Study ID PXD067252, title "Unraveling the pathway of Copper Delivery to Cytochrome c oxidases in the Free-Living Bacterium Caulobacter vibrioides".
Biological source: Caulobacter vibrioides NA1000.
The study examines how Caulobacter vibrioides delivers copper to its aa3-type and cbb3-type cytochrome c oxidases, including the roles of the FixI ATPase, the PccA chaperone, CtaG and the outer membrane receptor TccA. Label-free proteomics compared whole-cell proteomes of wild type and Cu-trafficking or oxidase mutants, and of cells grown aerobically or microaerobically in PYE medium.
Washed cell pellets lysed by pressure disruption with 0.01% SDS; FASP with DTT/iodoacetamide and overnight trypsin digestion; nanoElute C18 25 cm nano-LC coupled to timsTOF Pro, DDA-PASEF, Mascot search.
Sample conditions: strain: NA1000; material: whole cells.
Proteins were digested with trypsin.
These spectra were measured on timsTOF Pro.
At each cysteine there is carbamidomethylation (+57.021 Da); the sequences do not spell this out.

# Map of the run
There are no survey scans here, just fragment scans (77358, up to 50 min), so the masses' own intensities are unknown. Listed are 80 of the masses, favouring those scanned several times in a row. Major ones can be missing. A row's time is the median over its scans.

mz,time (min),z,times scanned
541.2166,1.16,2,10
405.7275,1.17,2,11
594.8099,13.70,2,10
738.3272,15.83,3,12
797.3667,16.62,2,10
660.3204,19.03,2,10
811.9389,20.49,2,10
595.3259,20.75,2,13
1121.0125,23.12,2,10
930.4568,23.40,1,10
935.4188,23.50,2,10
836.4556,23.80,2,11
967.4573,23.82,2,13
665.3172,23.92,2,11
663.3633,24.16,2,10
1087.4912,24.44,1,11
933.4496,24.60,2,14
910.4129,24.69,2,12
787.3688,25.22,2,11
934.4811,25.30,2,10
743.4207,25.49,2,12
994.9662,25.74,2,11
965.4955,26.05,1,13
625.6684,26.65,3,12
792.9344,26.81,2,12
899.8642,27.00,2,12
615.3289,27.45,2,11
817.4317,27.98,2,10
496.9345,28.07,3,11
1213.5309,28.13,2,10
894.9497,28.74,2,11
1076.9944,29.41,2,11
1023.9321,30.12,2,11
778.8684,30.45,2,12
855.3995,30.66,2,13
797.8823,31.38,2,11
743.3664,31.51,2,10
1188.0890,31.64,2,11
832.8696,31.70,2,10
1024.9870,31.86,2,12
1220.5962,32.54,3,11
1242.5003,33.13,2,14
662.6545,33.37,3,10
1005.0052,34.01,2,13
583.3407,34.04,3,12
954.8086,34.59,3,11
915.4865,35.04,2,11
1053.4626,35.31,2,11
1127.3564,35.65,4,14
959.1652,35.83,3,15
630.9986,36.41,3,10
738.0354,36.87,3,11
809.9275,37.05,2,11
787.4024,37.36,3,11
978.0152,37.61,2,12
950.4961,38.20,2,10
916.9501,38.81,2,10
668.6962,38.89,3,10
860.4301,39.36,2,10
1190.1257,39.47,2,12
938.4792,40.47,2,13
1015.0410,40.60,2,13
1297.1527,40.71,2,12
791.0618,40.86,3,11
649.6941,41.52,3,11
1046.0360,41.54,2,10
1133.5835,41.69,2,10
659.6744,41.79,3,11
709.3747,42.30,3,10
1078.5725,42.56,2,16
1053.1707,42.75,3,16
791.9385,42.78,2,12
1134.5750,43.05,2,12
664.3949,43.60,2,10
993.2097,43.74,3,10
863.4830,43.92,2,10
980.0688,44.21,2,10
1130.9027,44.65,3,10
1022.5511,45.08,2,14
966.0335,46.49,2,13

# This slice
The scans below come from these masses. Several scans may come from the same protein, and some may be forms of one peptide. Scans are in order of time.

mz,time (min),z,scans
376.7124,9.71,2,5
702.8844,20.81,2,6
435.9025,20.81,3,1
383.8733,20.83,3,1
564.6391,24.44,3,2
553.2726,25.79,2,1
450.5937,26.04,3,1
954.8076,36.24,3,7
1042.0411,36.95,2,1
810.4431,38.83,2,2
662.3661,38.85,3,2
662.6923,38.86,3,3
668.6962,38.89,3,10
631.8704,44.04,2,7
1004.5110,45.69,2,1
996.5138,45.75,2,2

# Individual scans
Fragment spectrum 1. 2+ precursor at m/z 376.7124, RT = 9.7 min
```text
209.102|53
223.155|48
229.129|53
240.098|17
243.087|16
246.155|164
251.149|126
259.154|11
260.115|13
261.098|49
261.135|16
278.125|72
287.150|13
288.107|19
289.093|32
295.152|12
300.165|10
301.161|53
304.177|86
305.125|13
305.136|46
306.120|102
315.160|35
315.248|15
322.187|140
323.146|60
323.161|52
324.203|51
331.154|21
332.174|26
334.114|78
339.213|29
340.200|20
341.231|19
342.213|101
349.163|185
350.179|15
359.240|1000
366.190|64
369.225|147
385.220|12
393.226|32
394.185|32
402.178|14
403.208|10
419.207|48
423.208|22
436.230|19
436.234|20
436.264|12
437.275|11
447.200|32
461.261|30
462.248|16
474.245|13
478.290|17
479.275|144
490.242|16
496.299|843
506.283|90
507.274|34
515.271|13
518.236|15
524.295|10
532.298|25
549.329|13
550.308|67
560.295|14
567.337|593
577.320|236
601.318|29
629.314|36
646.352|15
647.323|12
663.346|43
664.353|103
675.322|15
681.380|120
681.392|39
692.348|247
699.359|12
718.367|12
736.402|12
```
Suggested sequence: ANAHLAR
Probability correct: 99%
Other possibilities: none found
What each peak is: AH internal at 209.102, HL-CO internal at 223.155, a3 at 229.129, b3-NH3 at 240.098, y2 at 246.155, HL internal at 251.149, AHL internal at 322.187, NAH internal at 323.146, y3-H2O at 341.231, y3-NH3 at 342.213, y3 at 359.240, a4 at 366.190, AHLA internal at 393.226, b4 at 394.185, NAHL internal at 436.230, y4-H2O at 478.290, y4-NH3 at 479.275, b5-NH3 at 490.242, y4 at 496.299, y5-NH3 at 550.308, b6-H2O at 560.295, y5 at 567.337, y6-NH3 at 664.353, y6 at 681.380

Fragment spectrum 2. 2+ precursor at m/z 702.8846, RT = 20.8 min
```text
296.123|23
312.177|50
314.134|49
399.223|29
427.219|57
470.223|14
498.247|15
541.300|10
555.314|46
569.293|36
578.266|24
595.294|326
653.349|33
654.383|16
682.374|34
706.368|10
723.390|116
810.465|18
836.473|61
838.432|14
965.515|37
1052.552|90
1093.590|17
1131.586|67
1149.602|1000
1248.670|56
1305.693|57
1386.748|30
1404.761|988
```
Suggested sequence: VGVPSEIKPGEHR
Probability correct: 99%
Other possibilities: none found
What each peak is: PSE-H2O internal at 296.123, y2 at 312.177, PSE internal at 314.134, PSEI internal at 427.219, y4 at 498.247, a6 at 541.300, PSEIK internal at 555.314, b6 at 569.293, y5-NH3 at 578.266, y5 at 595.294, y12++ at 653.349, a7 at 654.383, b7 at 682.374, y6-NH3 at 706.368, y6 at 723.390, b8 at 810.465, y7 at 836.473, y8 at 965.515, y9 at 1052.552, b11 at 1093.590, y10-H2O at 1131.586, y10 at 1149.602, y11 at 1248.670, y12 at 1305.693, precursor at 1404.761

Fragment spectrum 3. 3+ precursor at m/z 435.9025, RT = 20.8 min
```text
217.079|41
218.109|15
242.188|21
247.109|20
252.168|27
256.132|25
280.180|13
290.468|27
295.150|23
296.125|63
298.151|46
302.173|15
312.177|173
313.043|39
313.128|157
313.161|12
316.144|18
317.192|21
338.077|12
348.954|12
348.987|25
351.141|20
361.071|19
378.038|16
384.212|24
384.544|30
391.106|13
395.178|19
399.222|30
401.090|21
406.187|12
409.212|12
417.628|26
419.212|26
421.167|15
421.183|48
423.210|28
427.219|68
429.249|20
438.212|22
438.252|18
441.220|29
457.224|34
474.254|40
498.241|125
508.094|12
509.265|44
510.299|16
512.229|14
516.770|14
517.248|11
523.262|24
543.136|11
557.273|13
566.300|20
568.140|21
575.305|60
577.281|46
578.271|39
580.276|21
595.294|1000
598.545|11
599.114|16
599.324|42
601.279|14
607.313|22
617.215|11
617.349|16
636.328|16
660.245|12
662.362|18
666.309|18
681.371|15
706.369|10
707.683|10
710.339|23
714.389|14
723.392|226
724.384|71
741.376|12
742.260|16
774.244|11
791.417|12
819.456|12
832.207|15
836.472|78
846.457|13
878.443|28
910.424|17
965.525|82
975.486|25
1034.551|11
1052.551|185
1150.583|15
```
Against scan 2, the neutral mass is about 99.07 Da lighter. Shared peaks include that scan's y2, y4, y5, y6, y7, y8 and y9.
Suggested sequence: GVPSEIKPGEHR
Probability correct: 99%
Other possibilities: none found
What each peak is: IK internal at 242.188, y2-NH3 at 295.150, y5++ at 298.151, y2 at 312.177, PGEH internal at 421.183, y3-H2O at 423.210, PSEI internal at 427.219, y3 at 441.220, y8-H2O++ at 474.254, y4 at 498.241, b11++ at 566.300, y10++ at 575.305, y5-H2O at 577.281, y5-NH3 at 578.271, y5 at 595.294, y6-NH3 at 706.369, y6 at 723.392, y7-NH3 at 819.456, y7 at 836.472, y8 at 965.525, y9-H2O at 1034.551, y9 at 1052.551

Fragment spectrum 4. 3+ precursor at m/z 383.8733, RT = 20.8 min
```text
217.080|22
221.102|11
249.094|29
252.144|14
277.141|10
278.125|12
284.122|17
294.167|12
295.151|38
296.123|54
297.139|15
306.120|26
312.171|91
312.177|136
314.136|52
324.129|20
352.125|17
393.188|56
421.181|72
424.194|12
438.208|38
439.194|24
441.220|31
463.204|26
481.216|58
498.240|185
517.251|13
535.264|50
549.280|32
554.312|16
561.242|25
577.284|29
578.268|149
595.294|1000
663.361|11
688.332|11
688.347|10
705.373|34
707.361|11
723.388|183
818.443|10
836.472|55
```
Relative to scan 3, this peptide measures about 156.09 Da lighter. Recurring here: scan 3's y2, y3, y4, y5, y6 and y7.
Suggested sequence: PSEIKPGEHR
Probability correct: 99%
Other possibilities: none found
What each peak is: SE internal at 217.080, PGE internal at 284.122, y2-H2O at 294.167, y2-NH3 at 295.151, b3-H2O at 296.123, GEH-H2O internal at 306.120, y2 at 312.177, b3 at 314.136, GEH internal at 324.129, PGEH internal at 421.181, y3-NH3 at 424.194, y3 at 441.220, y4-NH3 at 481.216, y4 at 498.240, y5-H2O at 577.284, y5-NH3 at 578.268, y5 at 595.294, y6-H2O at 705.373, y6 at 723.388, y7 at 836.472

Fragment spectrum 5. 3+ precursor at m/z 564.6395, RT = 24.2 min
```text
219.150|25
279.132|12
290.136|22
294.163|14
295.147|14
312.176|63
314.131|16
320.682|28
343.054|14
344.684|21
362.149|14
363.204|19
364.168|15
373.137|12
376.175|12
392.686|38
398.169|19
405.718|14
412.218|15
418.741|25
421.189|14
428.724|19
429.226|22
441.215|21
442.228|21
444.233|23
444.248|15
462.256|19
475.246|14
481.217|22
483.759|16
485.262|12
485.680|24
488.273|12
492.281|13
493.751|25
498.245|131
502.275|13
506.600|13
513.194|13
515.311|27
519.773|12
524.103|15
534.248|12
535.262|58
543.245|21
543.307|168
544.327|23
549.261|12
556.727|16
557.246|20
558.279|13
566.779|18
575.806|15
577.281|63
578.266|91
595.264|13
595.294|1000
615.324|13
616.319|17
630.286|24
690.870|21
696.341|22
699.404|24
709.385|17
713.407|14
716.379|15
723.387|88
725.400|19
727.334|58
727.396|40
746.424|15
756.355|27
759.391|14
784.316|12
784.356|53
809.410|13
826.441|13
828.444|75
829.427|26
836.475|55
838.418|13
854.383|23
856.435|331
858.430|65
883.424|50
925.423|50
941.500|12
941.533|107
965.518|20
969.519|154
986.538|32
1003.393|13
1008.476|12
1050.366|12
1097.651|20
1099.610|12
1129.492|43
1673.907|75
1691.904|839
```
Against scan 2, the neutral mass is about 287.14 Da heavier. The peaks in common include scan 2's y2, y4, y5, y6, y7 and y8. Moved by the same mass: that scan's b6 to 856.435 (b8 here), b7 to 969.519 (b9 here).
Suggested sequence: MRVGVPSEIKPGEHR
Probability correct: 99%
Other possibilities: none found
What each peak is: y2-NH3 at 295.147, y2 at 312.176, b6++ at 320.682, KPGE internal at 412.218, y7++ at 418.741, b8++ at 428.724, y3 at 441.215, b4 at 444.233, y4-NH3 at 481.217, b9++ at 485.262, y4 at 498.245, a5 at 515.311, b5 at 543.307, y5-H2O at 577.281, y5-NH3 at 578.266, y5 at 595.294, y11-NH3++ at 616.319, b13++ at 690.870, b7-H2O at 709.385, y6 at 723.387, b7 at 727.396, b14++ at 759.391, a8 at 828.444, y7 at 836.475, b8-H2O at 838.418, b8 at 856.435, y8 at 965.518, b9 at 969.519, precursor at 1691.904

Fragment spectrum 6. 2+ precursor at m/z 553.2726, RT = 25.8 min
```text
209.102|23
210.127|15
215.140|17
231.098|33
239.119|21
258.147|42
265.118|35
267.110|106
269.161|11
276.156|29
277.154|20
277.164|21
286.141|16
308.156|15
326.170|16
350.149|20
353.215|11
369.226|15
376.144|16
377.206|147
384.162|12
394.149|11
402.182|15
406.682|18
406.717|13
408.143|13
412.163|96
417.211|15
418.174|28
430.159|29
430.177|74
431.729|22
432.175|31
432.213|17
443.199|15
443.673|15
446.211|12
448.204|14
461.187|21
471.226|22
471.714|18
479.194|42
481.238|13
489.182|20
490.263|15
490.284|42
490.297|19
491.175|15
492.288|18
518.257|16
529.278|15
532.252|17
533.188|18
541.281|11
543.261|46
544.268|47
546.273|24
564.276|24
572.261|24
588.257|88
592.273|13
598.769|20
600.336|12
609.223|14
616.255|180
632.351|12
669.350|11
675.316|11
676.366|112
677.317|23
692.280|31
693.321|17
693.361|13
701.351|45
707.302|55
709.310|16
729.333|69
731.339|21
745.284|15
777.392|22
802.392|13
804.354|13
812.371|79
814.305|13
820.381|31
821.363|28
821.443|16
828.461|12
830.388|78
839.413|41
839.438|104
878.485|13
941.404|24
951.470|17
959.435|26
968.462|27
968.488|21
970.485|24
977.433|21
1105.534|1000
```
Suggested sequence: HEYWLTEK
Probability correct: 99%
Other possibilities: none found
What each peak is: a2 at 239.119, y2-H2O at 258.147, b2 at 267.110, y2 at 276.156, y3 at 377.206, a3 at 402.182, b6-H2O++ at 406.682, b3-H2O at 412.163, b3 at 430.177, EYW-H2O internal at 461.187, EYW internal at 479.194, y4 at 490.284, precursor-H2O++ at 544.268, a4 at 588.257, b4 at 616.255, y5 at 676.366, b5 at 729.333, a6 at 802.392, b6-H2O at 812.371, b6 at 830.388, y6 at 839.438, b7-H2O at 941.404, b7 at 959.435, y7 at 968.462, precursor at 1105.534

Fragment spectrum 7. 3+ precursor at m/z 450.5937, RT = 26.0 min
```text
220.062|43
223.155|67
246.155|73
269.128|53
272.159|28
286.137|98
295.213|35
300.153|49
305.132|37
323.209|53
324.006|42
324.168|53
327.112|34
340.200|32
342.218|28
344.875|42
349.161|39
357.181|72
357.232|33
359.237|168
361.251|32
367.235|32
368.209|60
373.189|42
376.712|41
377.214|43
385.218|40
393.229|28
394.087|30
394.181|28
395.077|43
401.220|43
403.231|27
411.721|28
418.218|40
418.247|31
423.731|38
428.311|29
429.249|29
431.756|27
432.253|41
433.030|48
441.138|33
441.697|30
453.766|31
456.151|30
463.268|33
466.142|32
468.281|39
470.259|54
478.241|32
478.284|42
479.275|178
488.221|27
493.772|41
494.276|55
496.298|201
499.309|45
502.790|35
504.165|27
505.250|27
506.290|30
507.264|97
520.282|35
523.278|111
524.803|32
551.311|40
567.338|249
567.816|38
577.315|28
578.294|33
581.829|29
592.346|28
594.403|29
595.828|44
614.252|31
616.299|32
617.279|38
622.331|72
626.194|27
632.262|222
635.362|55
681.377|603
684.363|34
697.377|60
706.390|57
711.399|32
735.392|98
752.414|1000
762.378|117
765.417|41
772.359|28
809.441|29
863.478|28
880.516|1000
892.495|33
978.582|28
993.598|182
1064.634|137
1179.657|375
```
Relative to scan 1, the neutral mass is about 597.35 Da heavier. The peaks in common include scan 1's y2, y3, y4, y5 and y6.
Suggested sequence: GLDALKANAHLAR
Probability correct: 99%
Other possibilities: none found
What each peak is: y2 at 246.155, b3 at 286.137, LDA internal at 300.153, y3-NH3 at 342.218, b4 at 357.181, y3 at 359.237, y7++ at 376.712, KANA internal at 385.218, ANAH internal at 394.181, y8-NH3++ at 432.253, b5 at 470.259, y4-NH3 at 479.275, y4 at 496.298, y5 at 567.338, y11-NH3++ at 581.829, y6 at 681.377, y7-NH3 at 735.392, y7 at 752.414, b8-H2O at 765.417, y8-NH3 at 863.478, y8 at 880.516, y9 at 993.598, y10 at 1064.634, y11 at 1179.657

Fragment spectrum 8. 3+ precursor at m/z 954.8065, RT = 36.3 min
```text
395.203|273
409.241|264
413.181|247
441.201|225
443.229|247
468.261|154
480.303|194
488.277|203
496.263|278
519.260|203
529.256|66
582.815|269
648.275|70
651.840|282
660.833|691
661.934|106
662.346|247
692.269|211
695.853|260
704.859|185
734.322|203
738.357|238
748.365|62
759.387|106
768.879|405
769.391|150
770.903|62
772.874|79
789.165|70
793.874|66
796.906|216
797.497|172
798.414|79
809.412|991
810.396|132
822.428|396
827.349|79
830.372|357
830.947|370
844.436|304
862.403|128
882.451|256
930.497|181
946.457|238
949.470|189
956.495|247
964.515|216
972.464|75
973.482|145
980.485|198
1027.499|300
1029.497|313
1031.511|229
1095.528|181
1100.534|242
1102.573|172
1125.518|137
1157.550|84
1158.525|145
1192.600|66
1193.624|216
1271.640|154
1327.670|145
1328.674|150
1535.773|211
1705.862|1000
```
Suggested sequence: EYVGHGHTVIVQSGAGLGAGYADDVYVK
Probability correct: 90%
Other possibilities: none found
What each peak is: GHTV internal at 395.203, y3 at 409.241, b8++ at 441.201, b12-H2O++ at 651.840, b12++ at 660.833, b13-NH3++ at 695.853, y6 at 738.357, b15-H2O++ at 759.387, b16++ at 796.906, y7 at 809.412, b17-H2O++ at 844.436, y8 at 972.464, b21++ at 1027.499, y9 at 1029.497, y10 at 1100.534, y11 at 1157.550, b11 at 1192.600, y13 at 1327.670, y13 13C at 1328.674, b15 at 1535.773, b17 at 1705.862

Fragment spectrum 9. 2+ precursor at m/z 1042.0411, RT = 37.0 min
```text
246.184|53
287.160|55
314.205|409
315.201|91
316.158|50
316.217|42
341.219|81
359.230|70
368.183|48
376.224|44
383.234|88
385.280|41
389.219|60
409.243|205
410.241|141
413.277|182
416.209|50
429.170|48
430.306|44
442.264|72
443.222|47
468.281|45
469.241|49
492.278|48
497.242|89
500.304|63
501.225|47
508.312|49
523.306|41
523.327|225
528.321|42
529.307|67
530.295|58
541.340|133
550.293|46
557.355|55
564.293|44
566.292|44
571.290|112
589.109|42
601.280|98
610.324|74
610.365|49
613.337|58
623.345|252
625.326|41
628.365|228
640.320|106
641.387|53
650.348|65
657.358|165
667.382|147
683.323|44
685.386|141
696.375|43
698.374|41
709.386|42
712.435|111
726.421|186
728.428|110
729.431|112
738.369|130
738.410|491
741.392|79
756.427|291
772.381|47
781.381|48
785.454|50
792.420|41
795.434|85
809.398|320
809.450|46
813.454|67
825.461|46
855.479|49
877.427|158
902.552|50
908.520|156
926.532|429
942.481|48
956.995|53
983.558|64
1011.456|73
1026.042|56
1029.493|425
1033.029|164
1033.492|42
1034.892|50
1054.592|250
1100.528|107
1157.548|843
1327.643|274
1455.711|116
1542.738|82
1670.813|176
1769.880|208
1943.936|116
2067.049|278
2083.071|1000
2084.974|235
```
Relative to scan 8, this peptide measures about 779.33 Da lighter. Shared peaks include that scan's y3, y6, y7, y9, y10, y11 and y13. Moved by the same mass: scan 8's b11 to 413.277 (b4 here), b15 to 756.427 (b8 here), b17 to 926.532 (b10 here).
Suggested sequence: TVIVQSGAGLGAGYADDVYVK
Probability correct: 99%
Other possibilities: none found
What each peak is: y2 at 246.184, b3 at 314.205, IVQ internal at 341.219, a4 at 385.280, y3 at 409.243, b4 at 413.277, y4 at 508.312, b5-H2O at 523.327, b5 at 541.340, b6-H2O at 610.365, y5 at 623.345, b6 at 628.365, b7-H2O at 667.382, b7 at 685.386, a8 at 728.428, y6 at 738.369, b8-H2O at 738.410, b8 at 756.427, a9 at 785.454, b9-H2O at 795.434, y7 at 809.398, b9 at 813.454, b10-H2O at 908.520, b10 at 926.532, b11 at 983.558, y9 at 1029.493, precursor-H2O++ at 1033.029, b12 at 1054.592, y10 at 1100.528, y11 at 1157.548, y13 at 1327.643, y15 at 1455.711, y16 at 1542.738, y17 at 1670.813, y18 at 1769.880, precursor at 2083.071

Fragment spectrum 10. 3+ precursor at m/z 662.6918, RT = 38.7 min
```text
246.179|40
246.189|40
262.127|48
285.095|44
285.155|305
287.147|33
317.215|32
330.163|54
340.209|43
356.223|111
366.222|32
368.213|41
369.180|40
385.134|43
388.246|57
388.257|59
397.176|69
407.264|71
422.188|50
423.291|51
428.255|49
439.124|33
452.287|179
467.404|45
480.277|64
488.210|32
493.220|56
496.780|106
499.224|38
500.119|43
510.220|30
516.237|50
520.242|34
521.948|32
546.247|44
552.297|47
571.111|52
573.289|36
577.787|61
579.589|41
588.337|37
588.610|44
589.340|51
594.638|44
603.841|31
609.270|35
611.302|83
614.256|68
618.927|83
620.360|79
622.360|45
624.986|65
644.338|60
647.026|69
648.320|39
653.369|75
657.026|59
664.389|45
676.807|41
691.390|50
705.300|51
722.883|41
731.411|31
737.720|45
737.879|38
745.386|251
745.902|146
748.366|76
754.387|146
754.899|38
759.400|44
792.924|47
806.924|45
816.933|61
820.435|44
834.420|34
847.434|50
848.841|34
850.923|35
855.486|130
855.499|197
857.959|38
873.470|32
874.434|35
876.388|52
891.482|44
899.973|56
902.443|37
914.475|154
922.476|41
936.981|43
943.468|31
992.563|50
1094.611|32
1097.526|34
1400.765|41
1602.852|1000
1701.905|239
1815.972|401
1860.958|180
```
Suggested sequence: GLNVLN[-17.0265]GELTHPAVAEALGK
Probability correct: 70%
Other possibilities: something else (prob. 30%)
What each peak is: b3 at 285.155, y3 at 317.215, y4 at 388.257, LN[-17.0265]GE internal at 397.176, y9++ at 428.255, b5-NH3 at 480.277, y10++ at 496.780, y6 at 588.337, y12++ at 603.841, precursor-NH3+++ at 657.026, y15++ at 745.386, y16-H2O++ at 792.924, y9 at 855.499, y18-NH3++ at 899.973, y10 at 992.563, y16 at 1602.852, y17 at 1701.905, y18 at 1815.972

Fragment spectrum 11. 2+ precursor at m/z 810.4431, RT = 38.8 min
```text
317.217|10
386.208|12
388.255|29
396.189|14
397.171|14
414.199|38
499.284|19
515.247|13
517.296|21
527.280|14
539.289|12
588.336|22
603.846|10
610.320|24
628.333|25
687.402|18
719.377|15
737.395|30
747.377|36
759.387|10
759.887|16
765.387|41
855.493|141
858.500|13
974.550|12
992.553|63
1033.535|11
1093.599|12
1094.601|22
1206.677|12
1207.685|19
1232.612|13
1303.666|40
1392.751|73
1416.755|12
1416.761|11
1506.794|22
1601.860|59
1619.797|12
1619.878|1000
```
Suggested sequence: LNGELTHPAVAEALGK
Probability correct: 99%
Other possibilities: none found
What each peak is: y3 at 317.217, y4 at 388.255, b4-H2O at 396.189, b4-NH3 at 397.171, b4 at 414.199, y5-H2O at 499.284, y5 at 517.296, b5 at 527.280, y6 at 588.336, y12++ at 603.846, b6-H2O at 610.320, b6 at 628.333, y7 at 687.402, b15++ at 737.395, b7-H2O at 747.377, b7 at 765.387, y9 at 855.493, y10-H2O at 974.550, y10 at 992.553, y11 at 1093.599, y12 at 1206.677, b12 at 1232.612, b13 at 1303.666, y14 at 1392.751, b14 at 1416.755, y15 at 1506.794, precursor at 1619.878

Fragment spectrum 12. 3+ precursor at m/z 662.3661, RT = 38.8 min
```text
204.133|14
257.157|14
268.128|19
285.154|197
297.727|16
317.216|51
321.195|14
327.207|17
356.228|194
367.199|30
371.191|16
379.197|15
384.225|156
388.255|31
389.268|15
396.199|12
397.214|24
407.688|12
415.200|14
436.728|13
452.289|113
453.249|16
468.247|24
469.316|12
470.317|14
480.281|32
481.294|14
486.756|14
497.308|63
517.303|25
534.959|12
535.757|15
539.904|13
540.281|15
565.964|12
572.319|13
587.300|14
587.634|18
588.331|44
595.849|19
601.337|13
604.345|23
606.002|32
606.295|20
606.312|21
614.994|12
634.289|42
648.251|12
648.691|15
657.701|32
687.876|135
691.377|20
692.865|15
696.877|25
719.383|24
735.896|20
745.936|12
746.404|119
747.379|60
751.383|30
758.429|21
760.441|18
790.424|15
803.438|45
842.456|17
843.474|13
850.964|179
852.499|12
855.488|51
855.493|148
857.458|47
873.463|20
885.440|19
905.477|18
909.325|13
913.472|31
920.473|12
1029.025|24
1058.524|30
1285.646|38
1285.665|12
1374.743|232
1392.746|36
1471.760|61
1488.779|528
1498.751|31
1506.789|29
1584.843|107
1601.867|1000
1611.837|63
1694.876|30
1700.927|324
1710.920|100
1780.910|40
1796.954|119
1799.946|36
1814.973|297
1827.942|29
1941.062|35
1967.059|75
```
Suggested sequence: unassigned

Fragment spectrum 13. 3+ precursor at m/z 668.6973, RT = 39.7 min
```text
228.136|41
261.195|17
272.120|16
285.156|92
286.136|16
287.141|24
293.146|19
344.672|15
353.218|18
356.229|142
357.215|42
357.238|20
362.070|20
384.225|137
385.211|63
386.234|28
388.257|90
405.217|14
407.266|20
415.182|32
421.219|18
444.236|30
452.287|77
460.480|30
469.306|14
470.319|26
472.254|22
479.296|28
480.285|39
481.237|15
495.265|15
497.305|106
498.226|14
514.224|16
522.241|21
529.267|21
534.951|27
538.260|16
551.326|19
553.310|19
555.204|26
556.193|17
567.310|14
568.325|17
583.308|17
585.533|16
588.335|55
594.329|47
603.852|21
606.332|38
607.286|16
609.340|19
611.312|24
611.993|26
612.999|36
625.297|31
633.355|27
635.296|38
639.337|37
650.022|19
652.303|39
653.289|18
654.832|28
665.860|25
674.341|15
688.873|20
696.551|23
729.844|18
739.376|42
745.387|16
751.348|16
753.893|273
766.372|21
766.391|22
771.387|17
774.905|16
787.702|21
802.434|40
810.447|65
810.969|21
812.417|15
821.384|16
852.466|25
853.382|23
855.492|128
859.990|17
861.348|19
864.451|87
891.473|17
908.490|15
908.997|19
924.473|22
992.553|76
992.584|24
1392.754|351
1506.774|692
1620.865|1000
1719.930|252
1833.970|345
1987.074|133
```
Suggested sequence: GLNVLNGELTHPAVAEALGK isolated at M+1
Probability correct: 80%
Other possibilities: GLNVLN[+0.9840]GELTHPAVAEALGK (prob. 5%); something else (prob. 15%)
What each peak is (top candidate): b3 at 285.156, a4 at 356.229, b4 at 384.225, AEAL internal at 385.211, y4 at 388.257, b5-H2O at 479.296, b5-NH3 at 480.285, ELTH internal at 481.237, b5 at 497.305, y6 at 588.335, b6-NH3 at 594.329, y12++ at 603.852, y15-NH3++ at 745.387, y15++ at 753.893, y16++ at 810.447, y9 at 855.492, y17++ at 859.990, b18-H2O++ at 891.473, y18-NH3++ at 908.490, y18-NH3++ 13C at 908.997, y10 at 992.553, y14 at 1392.754, y15 at 1506.774

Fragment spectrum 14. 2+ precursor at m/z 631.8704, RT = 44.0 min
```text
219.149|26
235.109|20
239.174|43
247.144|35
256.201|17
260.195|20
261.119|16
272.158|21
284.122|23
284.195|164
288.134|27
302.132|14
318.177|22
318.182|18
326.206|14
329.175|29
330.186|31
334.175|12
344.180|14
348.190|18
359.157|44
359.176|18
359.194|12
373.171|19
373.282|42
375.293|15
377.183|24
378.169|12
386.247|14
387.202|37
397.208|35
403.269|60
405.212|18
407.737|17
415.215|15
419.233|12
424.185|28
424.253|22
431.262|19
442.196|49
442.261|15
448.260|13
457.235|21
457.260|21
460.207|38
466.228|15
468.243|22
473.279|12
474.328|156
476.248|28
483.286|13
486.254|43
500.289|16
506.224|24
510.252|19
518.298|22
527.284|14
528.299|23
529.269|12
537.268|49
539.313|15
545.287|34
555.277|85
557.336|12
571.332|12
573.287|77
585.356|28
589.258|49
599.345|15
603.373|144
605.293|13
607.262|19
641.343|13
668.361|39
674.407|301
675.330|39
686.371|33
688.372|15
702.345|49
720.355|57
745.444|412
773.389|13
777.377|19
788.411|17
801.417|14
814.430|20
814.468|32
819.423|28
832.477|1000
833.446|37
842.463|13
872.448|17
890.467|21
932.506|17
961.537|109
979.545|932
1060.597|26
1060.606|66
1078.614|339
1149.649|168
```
Suggested sequence: IAVFSAAETLLK
Probability correct: 99%
Other possibilities: none found
What each peak is: VF-CO internal at 219.149, FS internal at 235.109, VF internal at 247.144, a3 at 256.201, y2 at 260.195, AET-H2O internal at 284.122, b3 at 284.195, AET internal at 302.132, AVF internal at 318.182, VFS internal at 334.175, ETL internal at 344.180, SAAE internal at 359.157, AAET internal at 373.171, y3 at 373.282, FSAA internal at 377.183, a4 at 403.269, AVFS internal at 405.212, y8-H2O++ at 407.737, b4 at 431.262, y4 at 474.328, b5-H2O at 500.289, b5 at 518.298, y5-H2O at 585.356, y5 at 603.373, y6 at 674.407, y7 at 745.444, y8-H2O at 814.468, y8 at 832.477, b9-H2O at 872.448, b9 at 890.467, y9-H2O at 961.537, y9 at 979.545, y10-H2O at 1060.606, y10 at 1078.614, y11 at 1149.649

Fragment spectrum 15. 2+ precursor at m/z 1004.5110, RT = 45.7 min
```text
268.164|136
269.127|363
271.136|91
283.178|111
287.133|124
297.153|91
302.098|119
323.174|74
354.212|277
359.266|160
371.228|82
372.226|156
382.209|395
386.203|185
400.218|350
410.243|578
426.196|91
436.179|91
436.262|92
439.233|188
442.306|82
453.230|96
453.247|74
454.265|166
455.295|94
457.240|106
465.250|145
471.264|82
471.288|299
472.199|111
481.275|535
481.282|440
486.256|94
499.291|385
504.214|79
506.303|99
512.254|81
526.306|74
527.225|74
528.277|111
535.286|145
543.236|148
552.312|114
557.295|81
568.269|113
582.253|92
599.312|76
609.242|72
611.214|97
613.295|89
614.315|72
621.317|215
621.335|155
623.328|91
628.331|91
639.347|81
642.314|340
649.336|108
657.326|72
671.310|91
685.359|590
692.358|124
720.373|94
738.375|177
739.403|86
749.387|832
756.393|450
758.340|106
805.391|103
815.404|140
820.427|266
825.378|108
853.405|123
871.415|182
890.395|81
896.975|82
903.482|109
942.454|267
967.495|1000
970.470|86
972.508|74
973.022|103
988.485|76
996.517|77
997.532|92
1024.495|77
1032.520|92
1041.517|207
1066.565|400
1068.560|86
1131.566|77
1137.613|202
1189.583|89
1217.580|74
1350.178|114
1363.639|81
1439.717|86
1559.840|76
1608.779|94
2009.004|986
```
Suggested sequence: AGASIVADADAVFAGADM[+15.9949]IVK
Probability correct: 99%
Other possibilities: none found
What each peak is: b4-H2O at 269.127, b4 at 287.133, DAD internal at 302.098, y3 at 359.266, ASIV internal at 371.228, a5 at 372.226, b5-H2O at 382.209, b5 at 400.218, y4-CH4SO at 442.306, b6-H2O at 481.275, b6 at 499.291, y4 at 506.303, b7-H2O at 552.312, y5 at 621.335, b8 at 685.359, y6 at 692.358, b9-H2O at 738.375, y7 at 749.387, b9 at 756.393, y8 at 820.427, b10-H2O at 853.405, b10 at 871.415, b11 at 942.454, y9 at 967.495, precursor-CH4SO++ at 972.508, b12 at 1041.517, y10 at 1066.565, y11 at 1137.613, y16 at 1608.779

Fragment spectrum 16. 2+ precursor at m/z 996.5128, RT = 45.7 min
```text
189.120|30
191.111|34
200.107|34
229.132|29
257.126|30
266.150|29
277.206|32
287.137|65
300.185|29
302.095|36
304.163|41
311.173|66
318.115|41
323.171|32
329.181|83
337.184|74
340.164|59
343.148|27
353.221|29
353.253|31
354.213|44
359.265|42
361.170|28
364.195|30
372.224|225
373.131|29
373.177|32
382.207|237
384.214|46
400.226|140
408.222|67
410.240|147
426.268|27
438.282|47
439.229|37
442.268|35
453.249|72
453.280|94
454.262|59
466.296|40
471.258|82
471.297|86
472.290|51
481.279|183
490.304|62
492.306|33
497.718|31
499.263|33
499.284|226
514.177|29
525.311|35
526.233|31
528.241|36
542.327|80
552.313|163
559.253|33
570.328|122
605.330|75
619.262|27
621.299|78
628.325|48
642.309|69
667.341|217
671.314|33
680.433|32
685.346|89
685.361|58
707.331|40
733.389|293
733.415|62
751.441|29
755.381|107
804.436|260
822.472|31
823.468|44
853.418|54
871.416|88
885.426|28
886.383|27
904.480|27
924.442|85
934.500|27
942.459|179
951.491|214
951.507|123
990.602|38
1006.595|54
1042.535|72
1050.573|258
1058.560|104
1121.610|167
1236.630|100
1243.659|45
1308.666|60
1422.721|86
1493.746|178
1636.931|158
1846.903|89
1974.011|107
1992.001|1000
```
Relative to scan 15, this peptide measures about 16.00 Da lighter. Shared peaks include scan 15's b4, b5, b6, b8, b10, b11 and y3. Moved by the same mass: that scan's y4 to 490.304, y5 to 605.330, y7 to 733.389, y8 to 804.436, y9 to 951.491.
Suggested sequence: AGASIVADADAVFAGADMIVK
Probability correct: 99%
Other possibilities: none found
What each peak is: b4 at 287.137, ADM internal at 318.115, GASI internal at 329.181, y3 at 359.265, a5 at 372.224, b5-H2O at 382.207, b5 at 400.226, a6 at 471.297, b6-H2O at 481.279, y4 at 490.304, b6 at 499.284, b7-H2O at 552.313, b7 at 570.328, y5 at 605.330, b8-H2O at 667.341, b8 at 685.346, y7 at 733.389, y8 at 804.436, b10-H2O at 853.418, b10 at 871.416, b11-H2O at 924.442, b11 at 942.459, y9 at 951.491, y10 at 1050.573, y11 at 1121.610, y12 at 1236.630, y14 at 1422.721, y15 at 1493.746, y19-NH3 at 1846.903

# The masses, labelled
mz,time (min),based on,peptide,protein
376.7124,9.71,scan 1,ANAHLAR,Alanine dehydrogenase (A0A0H3CC84)
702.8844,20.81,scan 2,VGVPSEIKPGEHR,Alanine dehydrogenase (A0A0H3CC84)
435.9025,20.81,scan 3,GVPSEIKPGEHR,Alanine dehydrogenase (A0A0H3CC84)
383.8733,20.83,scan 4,PSEIKPGEHR,Alanine dehydrogenase (A0A0H3CC84)
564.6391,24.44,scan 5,MRVGVPSEIKPGEHR,Alanine dehydrogenase (A0A0H3CC84)
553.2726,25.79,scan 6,HEYWLTEK,MarR-family transcriptional regulator (A0A0H3C601)
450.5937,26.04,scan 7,GLDALKANAHLAR,Alanine dehydrogenase (A0A0H3CC84)
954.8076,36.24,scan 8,EYVGHGHTVIVQSGAGLGAGYADDVYVK,Alanine dehydrogenase (A0A0H3CC84)
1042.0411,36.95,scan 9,TVIVQSGAGLGAGYADDVYVK,Alanine dehydrogenase (A0A0H3CC84)
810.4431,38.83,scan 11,LNGELTHPAVAEALGK,Alanine dehydrogenase (A0A0H3CC84)
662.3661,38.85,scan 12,unassigned,-
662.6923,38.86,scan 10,GLNVLN[-17.0265]GELTHPAVAEALGK (uncertain),"Alanine dehydrogenase (A0A0H3CC84), if the peptide is right"
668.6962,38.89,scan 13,GLNVLNGELTHPAVAEALGK isolated at M+1 (modification uncertain),Alanine dehydrogenase (A0A0H3CC84)
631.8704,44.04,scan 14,IAVFSAAETLLK,Alanine dehydrogenase (A0A0H3CC84)
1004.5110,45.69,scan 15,AGASIVADADAVFAGADM[+15.9949]IVK,Alanine dehydrogenase (A0A0H3CC84)
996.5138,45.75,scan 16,AGASIVADADAVFAGADMIVK,Alanine dehydrogenase (A0A0H3CC84)

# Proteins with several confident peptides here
- Scans 1, 2, 3, 4, 5, 7, 8, 9, 11, 13, 14, 15 and 16: 12 peptides of Alanine dehydrogenase (CCNA_03689, A0A0H3CC84). These scans cover residues 1-15, 25-73, 140-151 and 328-360 of its 370 residues. Scan 10 may belong here too.